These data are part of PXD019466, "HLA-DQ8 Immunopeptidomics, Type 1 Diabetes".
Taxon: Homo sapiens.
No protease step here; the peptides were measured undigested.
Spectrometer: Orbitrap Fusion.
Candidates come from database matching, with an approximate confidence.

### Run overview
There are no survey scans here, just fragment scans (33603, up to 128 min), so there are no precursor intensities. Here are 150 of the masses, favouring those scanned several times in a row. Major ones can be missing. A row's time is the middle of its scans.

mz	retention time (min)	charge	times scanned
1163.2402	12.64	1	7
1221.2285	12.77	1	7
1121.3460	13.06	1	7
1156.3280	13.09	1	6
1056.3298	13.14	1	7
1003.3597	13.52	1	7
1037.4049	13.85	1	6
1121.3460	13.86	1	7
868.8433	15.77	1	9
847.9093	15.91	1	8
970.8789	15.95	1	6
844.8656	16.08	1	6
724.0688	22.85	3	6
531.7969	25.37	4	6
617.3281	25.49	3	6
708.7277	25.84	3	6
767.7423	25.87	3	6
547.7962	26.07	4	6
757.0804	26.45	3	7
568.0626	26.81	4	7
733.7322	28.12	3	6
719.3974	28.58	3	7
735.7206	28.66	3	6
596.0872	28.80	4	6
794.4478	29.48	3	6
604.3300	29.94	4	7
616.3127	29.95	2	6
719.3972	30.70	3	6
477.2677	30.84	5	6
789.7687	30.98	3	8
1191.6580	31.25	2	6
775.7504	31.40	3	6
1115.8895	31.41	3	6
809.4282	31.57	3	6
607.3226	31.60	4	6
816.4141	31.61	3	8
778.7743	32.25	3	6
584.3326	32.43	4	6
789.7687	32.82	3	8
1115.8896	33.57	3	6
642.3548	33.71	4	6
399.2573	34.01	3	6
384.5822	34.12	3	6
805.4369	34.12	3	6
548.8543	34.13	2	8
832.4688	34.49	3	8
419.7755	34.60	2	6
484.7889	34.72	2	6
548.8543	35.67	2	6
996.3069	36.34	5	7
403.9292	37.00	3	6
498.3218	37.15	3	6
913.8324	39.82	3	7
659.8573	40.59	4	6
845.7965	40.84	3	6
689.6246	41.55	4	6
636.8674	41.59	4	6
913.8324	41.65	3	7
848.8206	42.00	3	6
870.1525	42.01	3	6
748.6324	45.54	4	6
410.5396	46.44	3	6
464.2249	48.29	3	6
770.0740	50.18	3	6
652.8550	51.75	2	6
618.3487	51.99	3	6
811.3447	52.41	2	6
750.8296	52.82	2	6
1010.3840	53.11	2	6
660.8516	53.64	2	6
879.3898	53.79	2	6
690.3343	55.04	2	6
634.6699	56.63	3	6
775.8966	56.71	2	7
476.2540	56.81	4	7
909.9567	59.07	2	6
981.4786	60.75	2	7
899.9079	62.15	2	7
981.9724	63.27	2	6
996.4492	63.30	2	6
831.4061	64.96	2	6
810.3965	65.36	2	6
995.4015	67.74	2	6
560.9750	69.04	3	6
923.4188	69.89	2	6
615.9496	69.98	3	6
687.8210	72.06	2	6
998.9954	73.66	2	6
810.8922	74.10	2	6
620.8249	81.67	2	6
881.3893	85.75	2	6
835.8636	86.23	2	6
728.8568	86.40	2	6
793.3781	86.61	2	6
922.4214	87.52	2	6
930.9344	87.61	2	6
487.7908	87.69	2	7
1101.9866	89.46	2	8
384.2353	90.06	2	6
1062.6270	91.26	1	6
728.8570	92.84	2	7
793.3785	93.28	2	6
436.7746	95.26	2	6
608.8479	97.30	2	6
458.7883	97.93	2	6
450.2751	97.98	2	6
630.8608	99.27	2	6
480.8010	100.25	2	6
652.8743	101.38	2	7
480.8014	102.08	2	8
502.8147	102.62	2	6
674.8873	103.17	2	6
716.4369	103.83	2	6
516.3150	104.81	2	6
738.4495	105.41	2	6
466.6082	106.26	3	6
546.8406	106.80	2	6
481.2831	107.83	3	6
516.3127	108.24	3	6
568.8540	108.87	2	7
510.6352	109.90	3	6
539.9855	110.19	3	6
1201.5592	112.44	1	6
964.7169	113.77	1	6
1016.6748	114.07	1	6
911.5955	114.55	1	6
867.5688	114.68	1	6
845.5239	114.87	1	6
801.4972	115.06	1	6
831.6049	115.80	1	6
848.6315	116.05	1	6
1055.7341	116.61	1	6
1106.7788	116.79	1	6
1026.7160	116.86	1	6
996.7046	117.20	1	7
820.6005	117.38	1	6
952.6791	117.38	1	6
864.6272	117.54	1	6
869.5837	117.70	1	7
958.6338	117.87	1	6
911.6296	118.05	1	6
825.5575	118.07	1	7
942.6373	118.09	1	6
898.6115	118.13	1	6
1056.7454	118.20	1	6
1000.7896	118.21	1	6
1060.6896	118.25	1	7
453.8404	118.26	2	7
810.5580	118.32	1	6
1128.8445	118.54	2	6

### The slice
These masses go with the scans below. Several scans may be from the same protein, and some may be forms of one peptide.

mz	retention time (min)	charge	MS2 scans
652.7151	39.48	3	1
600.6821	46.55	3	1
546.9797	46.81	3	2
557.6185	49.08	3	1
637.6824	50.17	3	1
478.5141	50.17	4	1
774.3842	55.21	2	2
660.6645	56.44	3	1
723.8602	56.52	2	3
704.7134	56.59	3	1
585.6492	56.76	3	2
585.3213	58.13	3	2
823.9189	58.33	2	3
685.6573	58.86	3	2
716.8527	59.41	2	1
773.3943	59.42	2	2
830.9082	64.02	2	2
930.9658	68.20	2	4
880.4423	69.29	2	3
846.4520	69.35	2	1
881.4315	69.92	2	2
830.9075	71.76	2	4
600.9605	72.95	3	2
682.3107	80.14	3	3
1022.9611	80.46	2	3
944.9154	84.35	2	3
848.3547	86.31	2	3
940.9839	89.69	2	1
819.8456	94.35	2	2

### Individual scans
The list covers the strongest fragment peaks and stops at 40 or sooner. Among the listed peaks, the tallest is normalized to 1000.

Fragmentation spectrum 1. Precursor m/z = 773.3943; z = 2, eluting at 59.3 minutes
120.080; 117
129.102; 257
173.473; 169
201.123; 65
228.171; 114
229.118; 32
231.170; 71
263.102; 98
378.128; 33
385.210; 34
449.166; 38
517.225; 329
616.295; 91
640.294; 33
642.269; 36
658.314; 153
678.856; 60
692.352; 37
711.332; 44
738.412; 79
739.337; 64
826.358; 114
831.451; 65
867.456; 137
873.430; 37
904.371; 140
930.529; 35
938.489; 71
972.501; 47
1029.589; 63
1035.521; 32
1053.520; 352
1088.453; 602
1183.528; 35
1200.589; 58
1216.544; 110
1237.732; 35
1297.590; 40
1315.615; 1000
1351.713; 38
Interpreted peaks:
| m/z | ion |
|---|---|
| 231.170 | y2 +IV |
| 228.171 | b2 +VK |
| 738.412 | b8 |
| 867.456 | b9 +E |
| 938.489 | b10 +A |
| 1053.520 | b11 +D |
| 1200.589 | b12 +F |
| 1315.615 | b13 +D |
| 658.314 | b13^2+ |
| 201.123 | DI-CO internal |
| 229.118 | DI internal |
| 263.102 | DF internal |
| 378.128 | DFD internal |
| 449.166 | ADFD internal |
| 120.080 | imm(F) |
Top hit: VKPSPSAAEADFDIV, probability 98%

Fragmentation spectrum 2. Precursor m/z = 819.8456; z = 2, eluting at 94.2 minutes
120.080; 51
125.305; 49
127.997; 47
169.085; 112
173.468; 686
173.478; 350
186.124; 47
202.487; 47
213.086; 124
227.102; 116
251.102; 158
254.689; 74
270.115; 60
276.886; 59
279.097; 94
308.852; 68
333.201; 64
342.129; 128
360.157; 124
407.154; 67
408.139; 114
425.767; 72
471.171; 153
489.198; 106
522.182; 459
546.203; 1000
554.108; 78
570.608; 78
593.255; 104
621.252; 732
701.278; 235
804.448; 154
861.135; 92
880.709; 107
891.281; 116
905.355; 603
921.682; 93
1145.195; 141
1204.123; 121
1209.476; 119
Interpreted peaks:
| m/z | ion |
|---|---|
| 546.203 | y5 |
| 905.355 | y8 +PDF |
| 279.097 | b2 +DY |
| 408.139 | b3 +E |
| 522.182 | b4 +N |
| 621.252 | b5 +V |
| 251.102 | a2 |
| 593.255 | a5 |
| 213.086 | PD internal |
| 227.102 | PE internal |
| 342.129 | PED internal |
| 360.157 | PDF internal |
| 407.154 | YEN internal |
| 471.171 | PEDE internal |
| 489.198 | DFPE internal |
| 701.278 | PDFPED internal |
| 120.080 | imm(F) |
Top hit: DYENVIPDFPEDEG, probability 90%

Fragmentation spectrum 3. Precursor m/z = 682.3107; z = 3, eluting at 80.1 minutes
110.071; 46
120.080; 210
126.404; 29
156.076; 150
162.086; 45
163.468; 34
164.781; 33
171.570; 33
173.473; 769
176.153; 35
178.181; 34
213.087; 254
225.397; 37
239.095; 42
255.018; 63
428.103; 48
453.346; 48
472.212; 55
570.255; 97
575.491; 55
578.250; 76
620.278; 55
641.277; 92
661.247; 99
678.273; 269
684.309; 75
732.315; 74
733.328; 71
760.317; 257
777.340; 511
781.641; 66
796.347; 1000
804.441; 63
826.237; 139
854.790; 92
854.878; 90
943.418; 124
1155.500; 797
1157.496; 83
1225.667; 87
Interpreted peaks:
| m/z | ion |
|---|---|
| 156.076 | y1 +H |
| 570.255 | y5 |
| 796.347 | y7 +PE |
| 943.418 | y8 +F |
| 472.212 | y8^2+ |
| 1155.500 | y10 +PD |
| 578.250 | y10^2+ |
| 678.273 | b6 |
| 777.340 | b7 +V |
| 661.247 | b6-NH3 |
| 760.317 | b7-NH3 |
| 213.087 | PD internal |
| 641.277 | PEDEGI internal |
| 110.071 | imm(H) |
| 120.080 | imm(F) |
Top hit: VGDYENVIPDFPEDEGIH, probability 90%

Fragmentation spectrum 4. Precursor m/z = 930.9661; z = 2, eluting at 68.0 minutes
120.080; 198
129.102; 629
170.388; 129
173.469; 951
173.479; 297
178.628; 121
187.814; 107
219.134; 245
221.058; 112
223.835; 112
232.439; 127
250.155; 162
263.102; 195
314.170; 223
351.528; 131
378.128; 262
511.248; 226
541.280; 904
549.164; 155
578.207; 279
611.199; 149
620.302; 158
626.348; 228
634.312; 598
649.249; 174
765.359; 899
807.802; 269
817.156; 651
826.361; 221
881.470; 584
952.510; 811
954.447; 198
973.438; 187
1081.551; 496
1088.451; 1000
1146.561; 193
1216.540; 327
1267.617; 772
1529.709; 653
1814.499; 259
Interpreted peaks:
| m/z | ion |
|---|---|
| 219.134 | y2 +VT |
| 314.170 | b3 +VDV |
| 626.348 | b6 +KPS |
| 881.470 | b9 +PSA |
| 952.510 | b10 +A |
| 1081.551 | b11 +E |
| 541.280 | b11^2+ |
| 1267.617 | b13 +AD |
| 634.312 | b13^2+ |
| 1529.709 | b15 +FD |
| 765.359 | b15^2+ |
| 263.102 | DF internal |
| 378.128 | DFD internal |
| 511.248 | PSPSAA internal |
| 120.080 | imm(F) |
Top hit: VDVKPSPSAAEADFDIVT, probability 90%

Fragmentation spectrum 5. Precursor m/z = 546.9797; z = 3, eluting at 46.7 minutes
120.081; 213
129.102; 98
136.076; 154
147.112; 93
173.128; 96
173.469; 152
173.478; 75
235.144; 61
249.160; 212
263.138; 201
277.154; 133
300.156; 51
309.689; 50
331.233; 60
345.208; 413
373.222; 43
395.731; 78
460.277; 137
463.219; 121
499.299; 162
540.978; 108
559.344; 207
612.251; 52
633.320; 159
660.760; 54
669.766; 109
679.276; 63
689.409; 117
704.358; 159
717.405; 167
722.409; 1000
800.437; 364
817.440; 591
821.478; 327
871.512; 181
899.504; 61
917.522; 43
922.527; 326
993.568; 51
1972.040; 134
Interpreted peaks:
| m/z | ion |
|---|---|
| 147.112 | y1 +K |
| 331.233 | y3 +AI |
| 460.277 | y4 +E |
| 559.344 | y5 +V |
| 722.409 | y6 +Y |
| 821.478 | y7 +V |
| 922.527 | y8 +T |
| 993.568 | y9 +A |
| 499.299 | b4 |
| 717.405 | b6 +FA |
| 917.522 | b8 +TV |
| 129.102 | y1-H2O |
| 120.081 | b2-NH3^2+ |
| 800.437 | b7-H2O |
| 899.504 | b8-H2O |
| 689.409 | a6 |
| 540.978 | precursor-H2O^3+ |
| 235.144 | VY-CO internal |
| 263.138 | VY internal |
| 300.156 | VEA internal |
| 463.219 | YVEA internal |
| 136.076 | imm(Y) |
Top hit: RVKDFATVYVEAIK, probability 99%

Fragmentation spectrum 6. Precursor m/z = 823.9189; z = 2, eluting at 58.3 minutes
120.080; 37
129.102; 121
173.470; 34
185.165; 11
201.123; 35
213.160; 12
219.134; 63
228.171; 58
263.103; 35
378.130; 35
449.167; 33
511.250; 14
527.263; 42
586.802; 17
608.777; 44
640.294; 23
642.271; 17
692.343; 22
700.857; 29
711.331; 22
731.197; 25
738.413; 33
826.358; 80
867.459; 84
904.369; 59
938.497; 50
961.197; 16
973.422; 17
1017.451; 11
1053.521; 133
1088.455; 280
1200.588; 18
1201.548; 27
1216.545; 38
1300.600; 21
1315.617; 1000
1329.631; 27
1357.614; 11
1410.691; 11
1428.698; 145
Compared with scan 1, the neutral mass is about 101.05 Da heavier. Recurring here: scan 1's b2, b8, b9, b10, b11, b12 and b13.
Interpreted peaks:
| m/z | ion |
|---|---|
| 219.134 | y2 +VT |
| 228.171 | b2 +VK |
| 738.413 | b8 |
| 867.459 | b9 +E |
| 938.497 | b10 +A |
| 1053.521 | b11 +D |
| 527.263 | b11^2+ |
| 1200.588 | b12 +F |
| 1315.617 | b13 +D |
| 1428.698 | b14 +I |
| 201.123 | y2-H2O |
| 1410.691 | b14-H2O |
| 185.165 | IV-CO internal |
| 213.160 | IV internal |
| 263.103 | DF internal |
| 378.130 | DFD internal |
| 449.167 | ADFD internal |
| 511.250 | PSPSAA internal |
| 120.080 | imm(F) |
Top hit: VKPSPSAAEADFDIVT, probability 98%

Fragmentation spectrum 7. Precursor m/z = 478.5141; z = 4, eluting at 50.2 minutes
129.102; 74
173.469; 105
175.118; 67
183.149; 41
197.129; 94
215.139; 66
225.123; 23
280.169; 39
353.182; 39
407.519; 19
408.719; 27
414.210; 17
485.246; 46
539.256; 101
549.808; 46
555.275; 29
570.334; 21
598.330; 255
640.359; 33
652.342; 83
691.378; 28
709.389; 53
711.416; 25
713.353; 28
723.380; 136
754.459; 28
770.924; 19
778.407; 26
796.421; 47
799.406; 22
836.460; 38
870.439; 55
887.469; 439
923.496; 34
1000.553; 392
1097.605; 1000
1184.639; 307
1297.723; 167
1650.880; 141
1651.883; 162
Interpreted peaks:
| m/z | ion |
|---|---|
| 175.118 | y1 +R |
| 280.169 | y4^2+ +LRD |
| 408.719 | y6^2+ +QE |
| 887.469 | y7 +A |
| 1000.553 | y8 +L |
| 1097.605 | y9 +P |
| 1184.639 | y10 +S |
| 1297.723 | y11 +L |
| 770.924 | y13^2+ +DK |
| 799.406 | y6-NH3 |
| 870.439 | y7-NH3 |
| 640.359 | y11-H2O^2+ |
| 1650.880 | y14-H2O |
| 1651.883 | y14-NH3 |
| 225.123 | b2-H2O |
| 353.182 | b3-H2O |
| 709.389 | b6-H2O |
| 796.421 | b7-H2O |
| 215.139 | a2 |
Top hit: ELQDKLSPLAQELRDR, probability 99%

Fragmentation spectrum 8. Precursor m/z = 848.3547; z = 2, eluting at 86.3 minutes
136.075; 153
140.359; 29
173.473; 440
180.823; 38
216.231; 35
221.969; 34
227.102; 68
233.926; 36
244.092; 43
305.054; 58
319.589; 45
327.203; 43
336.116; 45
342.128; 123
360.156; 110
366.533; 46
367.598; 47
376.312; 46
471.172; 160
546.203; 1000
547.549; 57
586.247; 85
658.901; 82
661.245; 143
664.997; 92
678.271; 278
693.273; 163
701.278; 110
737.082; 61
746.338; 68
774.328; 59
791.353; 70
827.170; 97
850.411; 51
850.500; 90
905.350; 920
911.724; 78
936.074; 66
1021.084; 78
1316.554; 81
Relative to scan 2, the neutral mass is about 57.02 Da heavier. The peaks in common include scan 2's y5 and y8. Shifted by that mass: that scan's b2 to 336.116 (b3 here), b5 to 678.271 (b6 here).
Interpreted peaks:
| m/z | ion |
|---|---|
| 546.203 | y5 |
| 693.273 | y6 +F |
| 905.350 | y8 +PD |
| 336.116 | b3 +GDY |
| 678.271 | b6 +ENV |
| 791.353 | b7 +I |
| 661.245 | b6-NH3 |
| 774.328 | b7-NH3 |
| 227.102 | PE internal |
| 244.092 | EN internal |
| 327.203 | NVI internal |
| 342.128 | PED internal |
| 360.156 | PDF internal |
| 471.172 | PEDE internal |
| 586.247 | PDFPE internal |
| 701.278 | PDFPED internal |
| 136.075 | imm(Y) |
Top hit: GDYENVIPDFPEDEG, probability 90%

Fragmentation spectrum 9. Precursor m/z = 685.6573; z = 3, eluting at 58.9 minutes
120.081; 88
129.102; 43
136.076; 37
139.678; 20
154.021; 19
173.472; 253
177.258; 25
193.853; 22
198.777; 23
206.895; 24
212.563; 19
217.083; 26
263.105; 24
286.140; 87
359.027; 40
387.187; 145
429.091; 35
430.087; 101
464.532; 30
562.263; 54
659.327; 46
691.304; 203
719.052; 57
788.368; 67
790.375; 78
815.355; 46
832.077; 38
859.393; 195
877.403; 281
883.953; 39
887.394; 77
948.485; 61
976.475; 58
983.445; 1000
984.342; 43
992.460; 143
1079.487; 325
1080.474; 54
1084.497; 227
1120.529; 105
Interpreted peaks:
| m/z | ion |
|---|---|
| 659.327 | y5 |
| 788.368 | y6 +E |
| 992.460 | y8 +GF |
| 1079.487 | y9 +S |
| 562.263 | b4 |
| 691.304 | b5 +E |
| 790.375 | b6 +V |
| 877.403 | b7 +S |
| 976.475 | b8 +V |
| 1120.529 | b10 +SG |
| 859.393 | b7-H2O |
| 948.485 | a8 |
| 120.081 | imm(F) |
| 136.076 | imm(Y) |
Top hit: (+42.01)-ARYEEVSVSGFEEFHRA, probability 99%

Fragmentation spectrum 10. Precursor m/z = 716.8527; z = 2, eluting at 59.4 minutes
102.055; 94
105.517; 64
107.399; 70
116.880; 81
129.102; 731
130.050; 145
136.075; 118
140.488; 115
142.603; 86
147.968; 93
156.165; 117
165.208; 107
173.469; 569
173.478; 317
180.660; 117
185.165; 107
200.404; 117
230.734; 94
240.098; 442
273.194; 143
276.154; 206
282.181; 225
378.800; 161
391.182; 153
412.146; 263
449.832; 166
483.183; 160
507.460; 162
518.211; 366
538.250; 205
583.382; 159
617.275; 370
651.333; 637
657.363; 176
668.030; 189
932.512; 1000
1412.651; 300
Interpreted peaks:
| m/z | ion |
|---|---|
| 276.154 | y2 +KE |
| 391.182 | y3 +D |
| 538.250 | y4 +F |
| 651.333 | y5 +L |
| 932.512 | y8 +PAI |
| 130.050 | y1-H2O |
| 240.098 | b2-H2O |
| 412.146 | b4-H2O |
| 483.183 | b5-H2O |
| 102.055 | a1 |
| 282.181 | PAI internal |
| 657.363 | PAILFD internal |
Top hit: EQGDAPAILFDKE, probability 90%

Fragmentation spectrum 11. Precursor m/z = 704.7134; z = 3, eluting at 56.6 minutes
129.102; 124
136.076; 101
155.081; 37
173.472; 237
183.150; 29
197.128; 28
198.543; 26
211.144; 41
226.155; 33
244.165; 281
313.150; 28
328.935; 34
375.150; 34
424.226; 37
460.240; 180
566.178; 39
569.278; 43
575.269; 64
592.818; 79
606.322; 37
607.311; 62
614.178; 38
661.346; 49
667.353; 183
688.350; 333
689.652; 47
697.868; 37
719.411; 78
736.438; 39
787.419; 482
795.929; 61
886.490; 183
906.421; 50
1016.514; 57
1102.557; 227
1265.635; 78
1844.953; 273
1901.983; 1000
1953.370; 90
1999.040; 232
Interpreted peaks:
| m/z | ion |
|---|---|
| 244.165 | y2 +PK |
| 460.240 | y4 +SE |
| 575.269 | y5 +D |
| 688.350 | y6 +L |
| 787.419 | y7 +V |
| 886.490 | y8 +V |
| 1102.557 | y10 +SE |
| 1265.635 | y11 +Y |
| 1844.953 | y17 |
| 1901.983 | y18 +G |
| 1999.040 | y19 +P |
| 211.144 | b2 +IP |
| 719.411 | b8 |
| 129.102 | y1-H2O |
| 226.155 | y2-H2O |
| 183.150 | a2 |
| 155.081 | PG internal |
| 197.128 | PV internal |
| 313.150 | GPGT internal |
| 136.076 | imm(Y) |
Top hit: IPGPGTPVKYSEVVLDSEPK, probability 99%

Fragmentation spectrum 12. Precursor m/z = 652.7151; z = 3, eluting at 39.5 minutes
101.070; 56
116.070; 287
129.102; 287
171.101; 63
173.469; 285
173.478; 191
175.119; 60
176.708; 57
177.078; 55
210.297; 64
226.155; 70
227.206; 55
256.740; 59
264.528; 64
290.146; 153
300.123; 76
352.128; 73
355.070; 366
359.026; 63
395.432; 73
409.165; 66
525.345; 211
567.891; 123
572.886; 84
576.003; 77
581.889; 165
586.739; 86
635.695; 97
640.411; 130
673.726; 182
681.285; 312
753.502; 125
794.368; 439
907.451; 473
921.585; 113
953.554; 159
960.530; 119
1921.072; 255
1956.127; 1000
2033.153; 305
Interpreted peaks:
| m/z | ion |
|---|---|
| 175.119 | y1 +R |
| 290.146 | y2 +D |
| 681.285 | y5 +FED |
| 794.368 | y6 +I |
| 907.451 | y7 +I |
| 640.411 | b5 |
| 753.502 | b6 +I |
| 921.585 | b8 +PA |
| 525.345 | b9^2+ +K |
| 581.889 | b10^2+ +I |
| 572.886 | b10-H2O^2+ |
| 1956.127 | precursor |
Top hit: IIRKEIPAKIIFEDDR, probability 99%

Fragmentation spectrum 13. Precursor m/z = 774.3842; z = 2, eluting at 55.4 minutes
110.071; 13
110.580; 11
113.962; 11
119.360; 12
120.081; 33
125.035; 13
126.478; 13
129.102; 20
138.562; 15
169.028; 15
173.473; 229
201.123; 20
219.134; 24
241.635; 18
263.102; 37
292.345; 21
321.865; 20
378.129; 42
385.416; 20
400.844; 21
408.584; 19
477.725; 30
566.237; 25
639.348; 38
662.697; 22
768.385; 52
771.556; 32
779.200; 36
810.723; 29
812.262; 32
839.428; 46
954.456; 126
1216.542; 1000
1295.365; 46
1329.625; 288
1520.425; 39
Relative to scan 6, this peptide measures about 99.07 Da lighter. The peaks in common include scan 6's y2. Moved by the same mass, divided by the ion's charge: scan 6's b8 to 639.348 (b7 here), b9 to 768.385 (b8 here), b10 to 839.428 (b9 here), b11 to 954.456 (b10 here), b11^2+ to 477.725 (b10^2+ here).
Interpreted peaks:
| m/z | ion |
|---|---|
| 219.134 | y2 +VT |
| 639.348 | b7 |
| 768.385 | b8 +E |
| 839.428 | b9 +A |
| 954.456 | b10 +D |
| 477.725 | b10^2+ |
| 1216.542 | b12 +FD |
| 1329.625 | b13 +I |
| 201.123 | y2-H2O |
| 263.102 | DF internal |
| 378.129 | DFD internal |
| 120.081 | imm(F) |
Top hit: KPSPSAAEADFDIVT, probability 90%

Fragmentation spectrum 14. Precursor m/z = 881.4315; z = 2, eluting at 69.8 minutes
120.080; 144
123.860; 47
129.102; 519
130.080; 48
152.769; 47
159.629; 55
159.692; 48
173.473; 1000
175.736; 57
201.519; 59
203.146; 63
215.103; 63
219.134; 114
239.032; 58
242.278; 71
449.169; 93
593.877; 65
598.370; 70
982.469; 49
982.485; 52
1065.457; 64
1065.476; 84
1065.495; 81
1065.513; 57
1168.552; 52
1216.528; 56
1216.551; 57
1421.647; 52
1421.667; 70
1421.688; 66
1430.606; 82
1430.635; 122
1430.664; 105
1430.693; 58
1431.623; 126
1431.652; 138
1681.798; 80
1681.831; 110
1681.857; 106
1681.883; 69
Relative to scan 4, the neutral mass is about 99.07 Da lighter. Shared peaks include scan 4's y2. Shifted by that mass: that scan's b3 to 215.103 (b2 here), b11 to 982.485 (b10 here), b13 to 1168.552 (b12 here), b15 to 1430.635 (b14 here).
Interpreted peaks:
| m/z | ion |
|---|---|
| 219.134 | y2 +VT |
| 215.103 | b2 +DV |
| 982.485 | b10 |
| 1168.552 | b12 +AD |
| 1430.635 | b14 +FD |
| 120.080 | imm(F) |
Top hit: DVKPSPSAAEADFDIVT, probability 90%

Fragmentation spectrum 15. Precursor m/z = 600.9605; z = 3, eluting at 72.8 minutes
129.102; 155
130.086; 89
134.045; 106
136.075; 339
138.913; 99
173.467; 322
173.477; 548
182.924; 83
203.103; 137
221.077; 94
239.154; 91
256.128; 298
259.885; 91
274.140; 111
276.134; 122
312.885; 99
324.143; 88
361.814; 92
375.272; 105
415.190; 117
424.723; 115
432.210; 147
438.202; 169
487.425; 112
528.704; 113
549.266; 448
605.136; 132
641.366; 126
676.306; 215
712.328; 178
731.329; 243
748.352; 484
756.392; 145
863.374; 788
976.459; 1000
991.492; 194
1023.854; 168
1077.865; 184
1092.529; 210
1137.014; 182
Interpreted peaks:
| m/z | ion |
|---|---|
| 134.045 | y1 +D |
| 221.077 | y2 +S |
| 748.352 | y7 |
| 863.374 | y8 +D |
| 976.459 | y9 +I |
| 203.103 | b2 +TT |
| 274.140 | b3 +A |
| 549.266 | b5 +FQ |
| 712.328 | b6 +Y |
| 256.128 | b3-H2O |
| 276.134 | FQ internal |
| 136.075 | imm(Y) |
Top hit: TTAFQYIIDNKGIDSD, probability 99%

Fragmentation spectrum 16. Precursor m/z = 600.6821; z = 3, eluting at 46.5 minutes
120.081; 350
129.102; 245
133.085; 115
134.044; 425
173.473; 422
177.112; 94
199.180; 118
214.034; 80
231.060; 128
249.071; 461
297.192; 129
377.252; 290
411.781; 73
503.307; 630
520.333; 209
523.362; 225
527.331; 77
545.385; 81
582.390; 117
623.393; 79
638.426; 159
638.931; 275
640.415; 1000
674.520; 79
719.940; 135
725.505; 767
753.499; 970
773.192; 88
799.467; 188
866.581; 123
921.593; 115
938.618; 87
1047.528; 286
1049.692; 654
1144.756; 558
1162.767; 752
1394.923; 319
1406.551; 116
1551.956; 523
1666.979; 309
Relative to scan 12, the neutral mass is about 156.10 Da lighter. Shared peaks include scan 12's b5, b6 and b8. Shifted by that mass: that scan's y2 to 134.044 (y1 here).
Interpreted peaks:
| m/z | ion |
|---|---|
| 134.044 | y1 +D |
| 249.071 | y2 +D |
| 1047.528 | y9 |
| 640.415 | b5 |
| 753.499 | b6 +I |
| 377.252 | b6^2+ |
| 921.593 | b8 +PA |
| 1049.692 | b9 +K |
| 1162.767 | b10 +I |
| 638.426 | b11^2+ +I |
| 1551.956 | b13 +FE |
| 1666.979 | b14 +D |
| 231.060 | y2-H2O |
| 623.393 | b5-NH3 |
| 1144.756 | b10-H2O |
| 199.180 | a2 |
| 725.505 | a6 |
| 297.192 | PAK internal |
| 523.362 | PAKII internal |
| 527.331 | IRKE internal |
| 120.081 | imm(F) |
Top hit: IIRKEIPAKIIFEDD, probability 99%

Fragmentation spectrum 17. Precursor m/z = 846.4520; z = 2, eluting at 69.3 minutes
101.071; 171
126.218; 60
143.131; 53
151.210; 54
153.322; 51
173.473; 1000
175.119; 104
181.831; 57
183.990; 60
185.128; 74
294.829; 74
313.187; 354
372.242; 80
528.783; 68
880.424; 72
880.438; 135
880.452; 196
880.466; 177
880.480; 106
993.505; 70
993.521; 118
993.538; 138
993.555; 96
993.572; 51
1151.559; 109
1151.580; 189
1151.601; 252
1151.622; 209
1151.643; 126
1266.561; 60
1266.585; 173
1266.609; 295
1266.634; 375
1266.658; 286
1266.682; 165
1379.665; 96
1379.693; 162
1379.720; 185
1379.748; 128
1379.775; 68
Interpreted peaks:
| m/z | ion |
|---|---|
| 175.119 | y1 +R |
| 880.452 | y7 |
| 993.538 | y8 +L |
| 1151.601 | y10 +GT |
| 1266.634 | y11 +D |
| 1379.720 | y12 +I |
| 185.128 | b2 +LA |
| 313.187 | b3 +Q |
| 101.071 | imm(Q) |
Top hit: LAQIDGTLSTIEFQR, probability 99%

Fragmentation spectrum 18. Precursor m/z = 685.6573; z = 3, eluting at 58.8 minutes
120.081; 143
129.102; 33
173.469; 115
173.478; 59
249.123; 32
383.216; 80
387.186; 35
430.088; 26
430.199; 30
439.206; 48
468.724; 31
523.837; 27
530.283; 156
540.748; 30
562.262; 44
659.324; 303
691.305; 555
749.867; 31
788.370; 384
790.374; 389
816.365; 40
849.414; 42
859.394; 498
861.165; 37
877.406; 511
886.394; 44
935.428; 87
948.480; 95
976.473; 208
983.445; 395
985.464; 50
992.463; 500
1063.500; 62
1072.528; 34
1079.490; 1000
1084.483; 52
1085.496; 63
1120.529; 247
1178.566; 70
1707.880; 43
Same precursor as scan 9 and at about the same time. The peaks in common include scan 9's b6, b7, b8, b10, y5, y6, y8 and y9.
Interpreted peaks:
| m/z | ion |
|---|---|
| 383.216 | y3 +HRA |
| 530.283 | y4 +F |
| 659.324 | y5 +E |
| 788.370 | y6 +E |
| 935.428 | y7 +F |
| 992.463 | y8 +G |
| 1079.490 | y9 +S |
| 1178.566 | y10 +V |
| 562.262 | b4 |
| 691.305 | b5 +E |
| 790.374 | b6 +V |
| 877.406 | b7 +S |
| 439.206 | b7^2+ |
| 976.473 | b8 +V |
| 1063.500 | b9 +S |
| 1120.529 | b10 +G |
| 859.394 | b7-H2O |
| 430.199 | b7-H2O^2+ |
| 849.414 | a7 |
| 948.480 | a8 |
| 120.081 | imm(F) |
Top hit: (+42.01)-ARYEEVSVSGFEEFHRA, probability 99%

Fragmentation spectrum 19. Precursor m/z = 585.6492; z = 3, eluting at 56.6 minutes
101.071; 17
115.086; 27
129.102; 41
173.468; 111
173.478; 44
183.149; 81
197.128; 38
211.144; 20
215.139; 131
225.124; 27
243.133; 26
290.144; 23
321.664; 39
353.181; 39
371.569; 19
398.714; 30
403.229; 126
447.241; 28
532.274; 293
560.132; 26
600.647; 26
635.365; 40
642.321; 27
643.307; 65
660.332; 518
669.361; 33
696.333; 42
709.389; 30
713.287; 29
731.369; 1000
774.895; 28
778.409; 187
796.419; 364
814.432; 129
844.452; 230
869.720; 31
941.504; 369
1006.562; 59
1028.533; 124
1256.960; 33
Against scan 7, this peptide measures about 156.10 Da lighter. Moved by the same mass: scan 7's y7 to 731.369 (y6 here), y8 to 844.452 (y7 here), y9 to 941.504 (y8 here), y10 to 1028.533 (y9 here).
Interpreted peaks:
| m/z | ion |
|---|---|
| 290.144 | y2 +RD |
| 403.229 | y3 +L |
| 532.274 | y4 +E |
| 660.332 | y5 +Q |
| 731.369 | y6 +A |
| 844.452 | y7 +L |
| 941.504 | y8 +P |
| 1028.533 | y9 +S |
| 635.365 | y11^2+ +KL |
| 243.133 | b2 +EL |
| 814.432 | b7 |
| 642.321 | y5-H2O |
| 643.307 | y5-NH3 |
| 321.664 | y5-H2O^2+ |
| 225.124 | b2-H2O |
| 353.181 | b3-H2O |
| 709.389 | b6-H2O |
| 796.419 | b7-H2O |
| 398.714 | b7-H2O^2+ |
| 447.241 | b8-H2O^2+ |
| 1006.562 | b9-H2O |
| 215.139 | a2 |
| 183.149 | PL-CO internal |
| 211.144 | PL internal |
| 101.071 | imm(Q) |
Top hit: ELQDKLSPLAQELRD, probability 99%

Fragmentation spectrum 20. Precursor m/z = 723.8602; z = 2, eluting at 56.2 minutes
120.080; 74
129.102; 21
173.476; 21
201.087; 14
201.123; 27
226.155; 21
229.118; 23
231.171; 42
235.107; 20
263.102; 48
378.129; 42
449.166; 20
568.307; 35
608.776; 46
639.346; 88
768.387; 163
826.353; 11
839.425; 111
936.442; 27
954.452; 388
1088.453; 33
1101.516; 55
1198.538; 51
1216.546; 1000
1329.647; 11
Compared with scan 1, the neutral mass is about 99.07 Da lighter. The peaks in common include that scan's y2. Moved by the same mass: that scan's b8 to 639.346 (b7 here), b9 to 768.387 (b8 here), b10 to 839.425 (b9 here), b11 to 954.452 (b10 here), b12 to 1101.516 (b11 here).
Interpreted peaks:
| m/z | ion |
|---|---|
| 231.171 | y2 +IV |
| 226.155 | b2 +KP |
| 568.307 | b6 |
| 639.346 | b7 +A |
| 768.387 | b8 +E |
| 839.425 | b9 +A |
| 954.452 | b10 +D |
| 1101.516 | b11 +F |
| 1216.546 | b12 +D |
| 608.776 | b12^2+ |
| 936.442 | b10-H2O |
| 1198.538 | b12-H2O |
| 201.087 | AE internal |
| 201.123 | DI-CO internal |
| 229.118 | DI internal |
| 235.107 | DF-CO internal |
| 263.102 | DF internal |
| 378.129 | DFD internal |
| 449.166 | ADFD internal |
| 120.080 | imm(F) |
Top hit: KPSPSAAEADFDIV, probability 99%

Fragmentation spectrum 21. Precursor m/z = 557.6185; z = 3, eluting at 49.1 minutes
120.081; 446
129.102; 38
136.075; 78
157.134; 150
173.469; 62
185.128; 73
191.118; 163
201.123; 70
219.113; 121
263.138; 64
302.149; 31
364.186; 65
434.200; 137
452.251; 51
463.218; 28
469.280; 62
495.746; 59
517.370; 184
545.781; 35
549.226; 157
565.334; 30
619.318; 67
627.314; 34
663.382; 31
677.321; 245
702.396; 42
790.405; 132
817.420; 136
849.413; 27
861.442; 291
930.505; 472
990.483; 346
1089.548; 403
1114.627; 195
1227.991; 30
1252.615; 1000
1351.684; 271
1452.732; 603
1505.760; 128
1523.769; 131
Interpreted peaks:
| m/z | ion |
|---|---|
| 434.200 | y4 |
| 549.226 | y5 +D |
| 677.321 | y6 +K |
| 790.405 | y7 +I |
| 861.442 | y8 +A |
| 990.483 | y9 +E |
| 495.746 | y9^2+ |
| 1089.548 | y10 +V |
| 1252.615 | y11 +Y |
| 1351.684 | y12 +V |
| 1452.732 | y13 +T |
| 1523.769 | y14 +A |
| 219.113 | b2 +FA |
| 1505.760 | y14-H2O |
| 302.149 | b3-H2O |
| 191.118 | a2 |
| 157.134 | AI-CO internal |
| 185.128 | AI internal |
| 201.123 | TV internal |
| 263.138 | VY internal |
| 364.186 | TVY internal |
| 463.218 | YVEA internal |
| 120.081 | imm(F) |
| 136.075 | imm(Y) |
Top hit: FATVYVEAIKDSGRD, probability 99%

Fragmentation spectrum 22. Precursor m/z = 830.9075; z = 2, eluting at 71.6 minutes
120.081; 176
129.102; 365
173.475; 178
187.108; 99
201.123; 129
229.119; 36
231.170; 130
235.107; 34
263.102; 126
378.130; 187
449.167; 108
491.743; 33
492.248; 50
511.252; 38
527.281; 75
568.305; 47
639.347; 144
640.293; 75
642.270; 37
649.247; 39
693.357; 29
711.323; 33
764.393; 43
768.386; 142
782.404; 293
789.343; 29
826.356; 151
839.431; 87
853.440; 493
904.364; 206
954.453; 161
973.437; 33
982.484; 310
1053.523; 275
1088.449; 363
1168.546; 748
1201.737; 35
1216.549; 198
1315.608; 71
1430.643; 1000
Relative to scan 14, this peptide measures about 101.05 Da lighter. Recurring here: scan 14's b10, b12 and b14.
Interpreted peaks:
| m/z | ion |
|---|---|
| 231.170 | y2 +IV |
| 527.281 | b5 |
| 782.404 | b8 +PSA |
| 853.440 | b9 +A |
| 982.484 | b10 +E |
| 491.743 | b10^2+ |
| 1053.523 | b11 +A |
| 1168.546 | b12 +D |
| 1315.608 | b13 +F |
| 1430.643 | b14 +D |
| 693.357 | b7-H2O |
| 764.393 | b8-H2O |
| 187.108 | a2 |
| 201.123 | DI-CO internal |
| 229.119 | DI internal |
| 235.107 | DF-CO internal |
| 263.102 | DF internal |
| 378.130 | DFD internal |
| 449.167 | ADFD internal |
| 511.252 | PSPSAA internal |
| 120.081 | imm(F) |
Top hit: DVKPSPSAAEADFDIV, probability 99%

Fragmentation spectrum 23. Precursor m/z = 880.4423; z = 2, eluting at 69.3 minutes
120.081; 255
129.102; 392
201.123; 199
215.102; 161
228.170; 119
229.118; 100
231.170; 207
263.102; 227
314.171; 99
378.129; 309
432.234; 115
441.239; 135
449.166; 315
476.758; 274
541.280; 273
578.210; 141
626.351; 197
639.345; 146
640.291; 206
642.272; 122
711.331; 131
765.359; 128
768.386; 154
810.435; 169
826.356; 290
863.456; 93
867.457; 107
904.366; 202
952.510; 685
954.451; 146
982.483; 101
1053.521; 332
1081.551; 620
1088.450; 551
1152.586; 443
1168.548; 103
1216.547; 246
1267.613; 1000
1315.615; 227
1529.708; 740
Against scan 22, the neutral mass is about 99.07 Da heavier. Recurring here: scan 22's y2. Shifted by that mass, divided by the ion's charge: that scan's b5 to 626.351 (b6 here), b9 to 952.510 (b10 here), b10 to 1081.551 (b11 here), b10^2+ to 541.280 (b11^2+ here), b11 to 1152.586 (b12 here).
Interpreted peaks:
| m/z | ion |
|---|---|
| 231.170 | y2 +IV |
| 215.102 | b2 +VD |
| 314.171 | b3 +V |
| 626.351 | b6 +KPS |
| 810.435 | b8 +PS |
| 441.239 | b9^2+ +A |
| 952.510 | b10 +A |
| 476.758 | b10^2+ |
| 1081.551 | b11 +E |
| 541.280 | b11^2+ |
| 1152.586 | b12 +A |
| 1267.613 | b13 +D |
| 1529.708 | b15 +FD |
| 765.359 | b15^2+ |
| 863.456 | b9-H2O |
| 432.234 | b9-H2O^2+ |
| 201.123 | DI-CO internal |
| 228.170 | VK internal |
| 229.118 | DI internal |
| 263.102 | DF internal |
| 378.129 | DFD internal |
| 449.166 | ADFD internal |
| 120.081 | imm(F) |
Top hit: VDVKPSPSAAEADFDIV, probability 99%

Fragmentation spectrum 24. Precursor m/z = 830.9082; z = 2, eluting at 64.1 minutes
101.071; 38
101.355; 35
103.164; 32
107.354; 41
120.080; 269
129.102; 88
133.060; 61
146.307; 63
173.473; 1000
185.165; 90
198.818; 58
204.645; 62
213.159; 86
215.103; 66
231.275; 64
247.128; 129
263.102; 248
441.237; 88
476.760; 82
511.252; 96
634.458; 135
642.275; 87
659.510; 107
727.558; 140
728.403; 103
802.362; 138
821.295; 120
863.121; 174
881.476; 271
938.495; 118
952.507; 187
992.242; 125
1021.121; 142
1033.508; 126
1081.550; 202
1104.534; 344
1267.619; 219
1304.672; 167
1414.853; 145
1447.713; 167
Compared with scan 23, the neutral mass is about 99.07 Da lighter. The peaks in common include that scan's b2, b9^2+, b10, b10^2+, b11 and b13.
Interpreted peaks:
| m/z | ion |
|---|---|
| 247.128 | y2 +DI |
| 215.103 | b2 +VD |
| 881.476 | b9 |
| 441.237 | b9^2+ |
| 952.507 | b10 +A |
| 476.760 | b10^2+ |
| 1081.550 | b11 +E |
| 1267.619 | b13 +AD |
| 511.252 | PSPSAA internal |
| 120.080 | imm(F) |
Top hit: VDVKPSPSAAEADFDI, probability 90%

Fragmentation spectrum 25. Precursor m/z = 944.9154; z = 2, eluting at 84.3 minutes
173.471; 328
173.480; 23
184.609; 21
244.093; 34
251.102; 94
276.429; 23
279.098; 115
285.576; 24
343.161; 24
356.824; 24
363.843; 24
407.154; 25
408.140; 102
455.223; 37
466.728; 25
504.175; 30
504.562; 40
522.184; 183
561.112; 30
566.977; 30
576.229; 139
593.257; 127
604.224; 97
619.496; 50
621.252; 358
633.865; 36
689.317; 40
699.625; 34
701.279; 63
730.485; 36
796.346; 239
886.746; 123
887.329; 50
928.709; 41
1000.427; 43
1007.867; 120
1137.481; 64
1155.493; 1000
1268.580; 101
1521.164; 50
Against scan 3, this peptide measures about 156.09 Da lighter. The peaks in common include that scan's y7 and y10. Moved by the same mass: that scan's b6 to 522.184 (b4 here), b7 to 621.252 (b5 here).
Interpreted peaks:
| m/z | ion |
|---|---|
| 455.223 | y4 |
| 796.346 | y7 +PED |
| 1155.493 | y10 +PDF |
| 1268.580 | y11 +I |
| 279.098 | b2 +DY |
| 408.140 | b3 +E |
| 522.184 | b4 +N |
| 621.252 | b5 +V |
| 1137.481 | y10-H2O |
| 504.175 | b4-H2O |
| 604.224 | b5-NH3 |
| 251.102 | a2 |
| 593.257 | a5 |
| 244.093 | EN internal |
| 343.161 | ENV internal |
| 407.154 | YEN internal |
| 701.279 | PDFPED internal |
Top hit: DYENVIPDFPEDEGIH, probability 90%

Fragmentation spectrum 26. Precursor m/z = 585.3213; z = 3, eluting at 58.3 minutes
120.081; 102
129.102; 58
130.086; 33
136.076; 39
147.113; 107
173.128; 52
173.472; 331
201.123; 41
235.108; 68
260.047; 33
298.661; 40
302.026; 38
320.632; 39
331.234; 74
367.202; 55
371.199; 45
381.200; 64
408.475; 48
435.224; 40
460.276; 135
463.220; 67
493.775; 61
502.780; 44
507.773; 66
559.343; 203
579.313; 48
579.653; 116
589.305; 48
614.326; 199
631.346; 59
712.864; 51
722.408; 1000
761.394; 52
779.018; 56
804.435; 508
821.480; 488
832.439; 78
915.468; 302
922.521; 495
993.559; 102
Against scan 5, this peptide measures about 115.02 Da heavier. Shared peaks include scan 5's y1, y3, y4, y5, y6, y7, y8 and y9. Shifted by that mass: scan 5's b4 to 614.326 (b5 here), b6 to 832.439 (b7 here).
Interpreted peaks:
| m/z | ion |
|---|---|
| 147.113 | y1 +K |
| 331.234 | y3 +AI |
| 460.276 | y4 +E |
| 559.343 | y5 +V |
| 722.408 | y6 +Y |
| 821.480 | y7 +V |
| 922.521 | y8 +T |
| 993.559 | y9 +A |
| 371.199 | b3 +DRV |
| 614.326 | b5 +KD |
| 761.394 | b6 +F |
| 381.200 | b6^2+ |
| 832.439 | b7 +A |
| 129.102 | y1-H2O |
| 130.086 | y1-NH3 |
| 298.661 | b5-H2O^2+ |
| 915.468 | b8-H2O |
| 507.773 | b9-H2O^2+ |
| 589.305 | b10-H2O^2+ |
| 804.435 | a7 |
| 579.313 | precursor-H2O^3+ |
| 173.128 | TV-CO internal |
| 201.123 | TV internal |
| 435.224 | ATVY internal |
| 463.220 | YVEA internal |
| 120.081 | imm(F) |
| 136.076 | imm(Y) |
Top hit: DRVKDFATVYVEAIK, probability 99%

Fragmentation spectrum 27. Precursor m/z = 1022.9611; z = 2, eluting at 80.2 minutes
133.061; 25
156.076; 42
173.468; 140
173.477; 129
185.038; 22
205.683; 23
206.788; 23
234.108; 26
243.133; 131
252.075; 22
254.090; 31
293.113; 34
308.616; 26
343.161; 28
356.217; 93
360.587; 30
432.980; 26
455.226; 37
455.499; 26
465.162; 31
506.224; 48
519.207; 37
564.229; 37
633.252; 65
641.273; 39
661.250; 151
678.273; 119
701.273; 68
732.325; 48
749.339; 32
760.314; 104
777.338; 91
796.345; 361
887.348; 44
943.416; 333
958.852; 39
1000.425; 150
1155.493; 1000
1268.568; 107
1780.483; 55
The same neutral mass as scan 3, at another charge and at about the same time. Shared peaks include scan 3's b6, b7, y1, y7, y8 and y10.
Interpreted peaks:
| m/z | ion |
|---|---|
| 156.076 | y1 +H |
| 455.226 | y4 +EGI |
| 796.345 | y7 +PED |
| 943.416 | y8 +F |
| 1155.493 | y10 +PD |
| 1268.568 | y11 +I |
| 564.229 | b5 |
| 678.273 | b6 +N |
| 777.338 | b7 +V |
| 661.250 | b6-NH3 |
| 760.314 | b7-NH3 |
| 293.113 | YE internal |
| 343.161 | ENV internal |
| 465.162 | GDYE internal |
| 506.224 | YENV internal |
| 641.273 | PEDEGI internal |
| 701.273 | PDFPED internal |
Top hit: VGDYENVIPDFPEDEGIH, probability 90%

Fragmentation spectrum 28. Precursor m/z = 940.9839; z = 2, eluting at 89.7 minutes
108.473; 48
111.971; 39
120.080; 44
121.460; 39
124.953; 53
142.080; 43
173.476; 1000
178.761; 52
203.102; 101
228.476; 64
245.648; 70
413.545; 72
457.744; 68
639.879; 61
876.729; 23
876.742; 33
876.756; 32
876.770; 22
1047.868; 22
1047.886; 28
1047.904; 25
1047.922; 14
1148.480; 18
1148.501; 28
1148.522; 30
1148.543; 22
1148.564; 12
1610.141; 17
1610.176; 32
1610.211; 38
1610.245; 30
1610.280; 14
Interpreted peaks: no ion series assigned
Top hit: no peptide assigned

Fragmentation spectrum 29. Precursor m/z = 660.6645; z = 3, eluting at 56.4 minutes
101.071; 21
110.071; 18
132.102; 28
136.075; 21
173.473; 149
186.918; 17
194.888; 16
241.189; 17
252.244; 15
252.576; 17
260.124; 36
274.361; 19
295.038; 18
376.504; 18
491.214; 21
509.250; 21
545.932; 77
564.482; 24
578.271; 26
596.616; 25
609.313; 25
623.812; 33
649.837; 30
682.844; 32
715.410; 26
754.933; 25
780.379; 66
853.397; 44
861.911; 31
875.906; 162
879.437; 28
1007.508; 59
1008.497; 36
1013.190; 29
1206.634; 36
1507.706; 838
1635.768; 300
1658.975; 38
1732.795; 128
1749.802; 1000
Interpreted peaks:
| m/z | ion |
|---|---|
| 132.102 | y1 +L |
| 780.379 | b6 |
| 879.437 | b7 +V |
| 1007.508 | b8 +Q |
| 1507.706 | b12 |
| 1635.768 | b13 +Q |
| 1749.802 | b14 +N |
| 1732.795 | b14-NH3 |
| 101.071 | imm(Q) |
| 110.071 | imm(H) |
Top hit: (-17.03)-QVFERHVQTHFDQNVL, probability 90%

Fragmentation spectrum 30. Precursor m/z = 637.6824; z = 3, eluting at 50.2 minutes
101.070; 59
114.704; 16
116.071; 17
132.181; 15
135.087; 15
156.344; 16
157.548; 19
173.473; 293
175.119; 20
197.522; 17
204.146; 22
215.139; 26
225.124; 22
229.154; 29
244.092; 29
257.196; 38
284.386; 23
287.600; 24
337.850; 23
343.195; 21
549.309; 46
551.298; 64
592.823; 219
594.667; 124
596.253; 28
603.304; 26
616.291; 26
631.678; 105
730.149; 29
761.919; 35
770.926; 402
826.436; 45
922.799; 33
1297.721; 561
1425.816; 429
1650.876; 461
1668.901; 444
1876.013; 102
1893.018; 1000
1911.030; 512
Same neutral mass as scan 7, at another charge and at about the same time. Shared peaks include scan 7's y1, y11 and y13^2+.
Interpreted peaks:
| m/z | ion |
|---|---|
| 175.119 | y1 +R |
| 549.309 | y9^2+ |
| 592.823 | y10^2+ +S |
| 1297.721 | y11 +L |
| 1425.816 | y12 +K |
| 770.926 | y13^2+ +D |
| 1668.901 | y14 +Q |
| 594.667 | y15^3+ +L |
| 761.919 | y13-H2O^2+ |
| 826.436 | y14-NH3^2+ |
| 225.124 | b2-H2O |
| 215.139 | a2 |
| 343.195 | a3 |
| 631.678 | precursor-H2O^3+ |
| 1911.030 | precursor |
| 244.092 | QD internal |
| 101.070 | imm(Q) |
Top hit: ELQDKLSPLAQELRDR, probability 90%

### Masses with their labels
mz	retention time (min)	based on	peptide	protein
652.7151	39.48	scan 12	IIRKEIPAKIIFEDDR	HINT1
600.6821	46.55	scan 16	IIRKEIPAKIIFEDD	HINT1
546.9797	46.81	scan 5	RVKDFATVYVEAIK	APOA1 of Bos taurus, a contaminant
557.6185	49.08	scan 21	FATVYVEAIKDSGRD	APOA1 of Bos taurus, a contaminant
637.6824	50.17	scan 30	ELQDKLSPLAQELRDR	APOA1 of Bos taurus, a contaminant
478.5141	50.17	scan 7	ELQDKLSPLAQELRDR	APOA1 of Bos taurus, a contaminant
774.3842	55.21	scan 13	KPSPSAAEADFDIVT	TAX1BP1
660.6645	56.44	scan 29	(-17.03)-QVFERHVQTHFDQNVL	TAX1BP1
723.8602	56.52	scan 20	KPSPSAAEADFDIV	TAX1BP1
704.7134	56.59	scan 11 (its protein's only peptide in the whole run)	IPGPGTPVKYSEVVLDSEPK	SIT1 (rests on one peptide)
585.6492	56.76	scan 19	ELQDKLSPLAQELRD	APOA1 of Bos taurus, a contaminant
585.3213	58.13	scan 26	DRVKDFATVYVEAIK	APOA1 of Bos taurus, a contaminant
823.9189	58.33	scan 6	VKPSPSAAEADFDIVT	TAX1BP1
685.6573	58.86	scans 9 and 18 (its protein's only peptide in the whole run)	(+42.01)-ARYEEVSVSGFEEFHRA	TXNDC17 (rests on one peptide)
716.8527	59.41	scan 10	EQGDAPAILFDKE	HLA-DMA
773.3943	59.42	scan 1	VKPSPSAAEADFDIV	TAX1BP1
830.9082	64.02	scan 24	VDVKPSPSAAEADFDI	TAX1BP1
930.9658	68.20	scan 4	VDVKPSPSAAEADFDIVT	TAX1BP1
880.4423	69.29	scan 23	VDVKPSPSAAEADFDIV	TAX1BP1
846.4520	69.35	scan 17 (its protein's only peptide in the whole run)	LAQIDGTLSTIEFQR	CHMP4B (rests on one peptide)
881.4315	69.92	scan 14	DVKPSPSAAEADFDIVT	TAX1BP1
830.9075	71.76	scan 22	DVKPSPSAAEADFDIV	TAX1BP1
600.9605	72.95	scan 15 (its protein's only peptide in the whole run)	TTAFQYIIDNKGIDSD	CTSS (rests on one peptide)
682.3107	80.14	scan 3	VGDYENVIPDFPEDEGIH	CD22
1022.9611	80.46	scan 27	VGDYENVIPDFPEDEGIH	CD22
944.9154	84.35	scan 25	DYENVIPDFPEDEGIH	CD22
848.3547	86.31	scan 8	GDYENVIPDFPEDEG	CD22
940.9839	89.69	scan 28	not assigned	-
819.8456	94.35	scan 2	DYENVIPDFPEDEG	CD22

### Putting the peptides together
- Scans 1, 4, 6, 13, 14, 20, 22, 23, 24 and 29: 10 peptides of Tax1-binding protein 1 (TAX1BP1, Q86VP1). These scans cover residues 503-520 and 771-786 of its 789 residues.
- Scans 2, 3, 8, 25 and 27: 4 peptides of B-cell receptor CD22 (CD22, P20273). These scans cover residues 804-821 of its 847 residues.
- Scans 5, 7, 19, 21, 26 and 30: 5 peptides of Apolipoprotein A-I (APOA1, P15497, Bos taurus), a common contaminant. These scans cover residues 32-51 and 159-174 of its 265 residues.
- Scans 12 and 16: 2 peptides of Adenosine 5'-monophosphoramidase HINT1 (HINT1, P49773). These scans cover residues 22-37 of its 126 residues.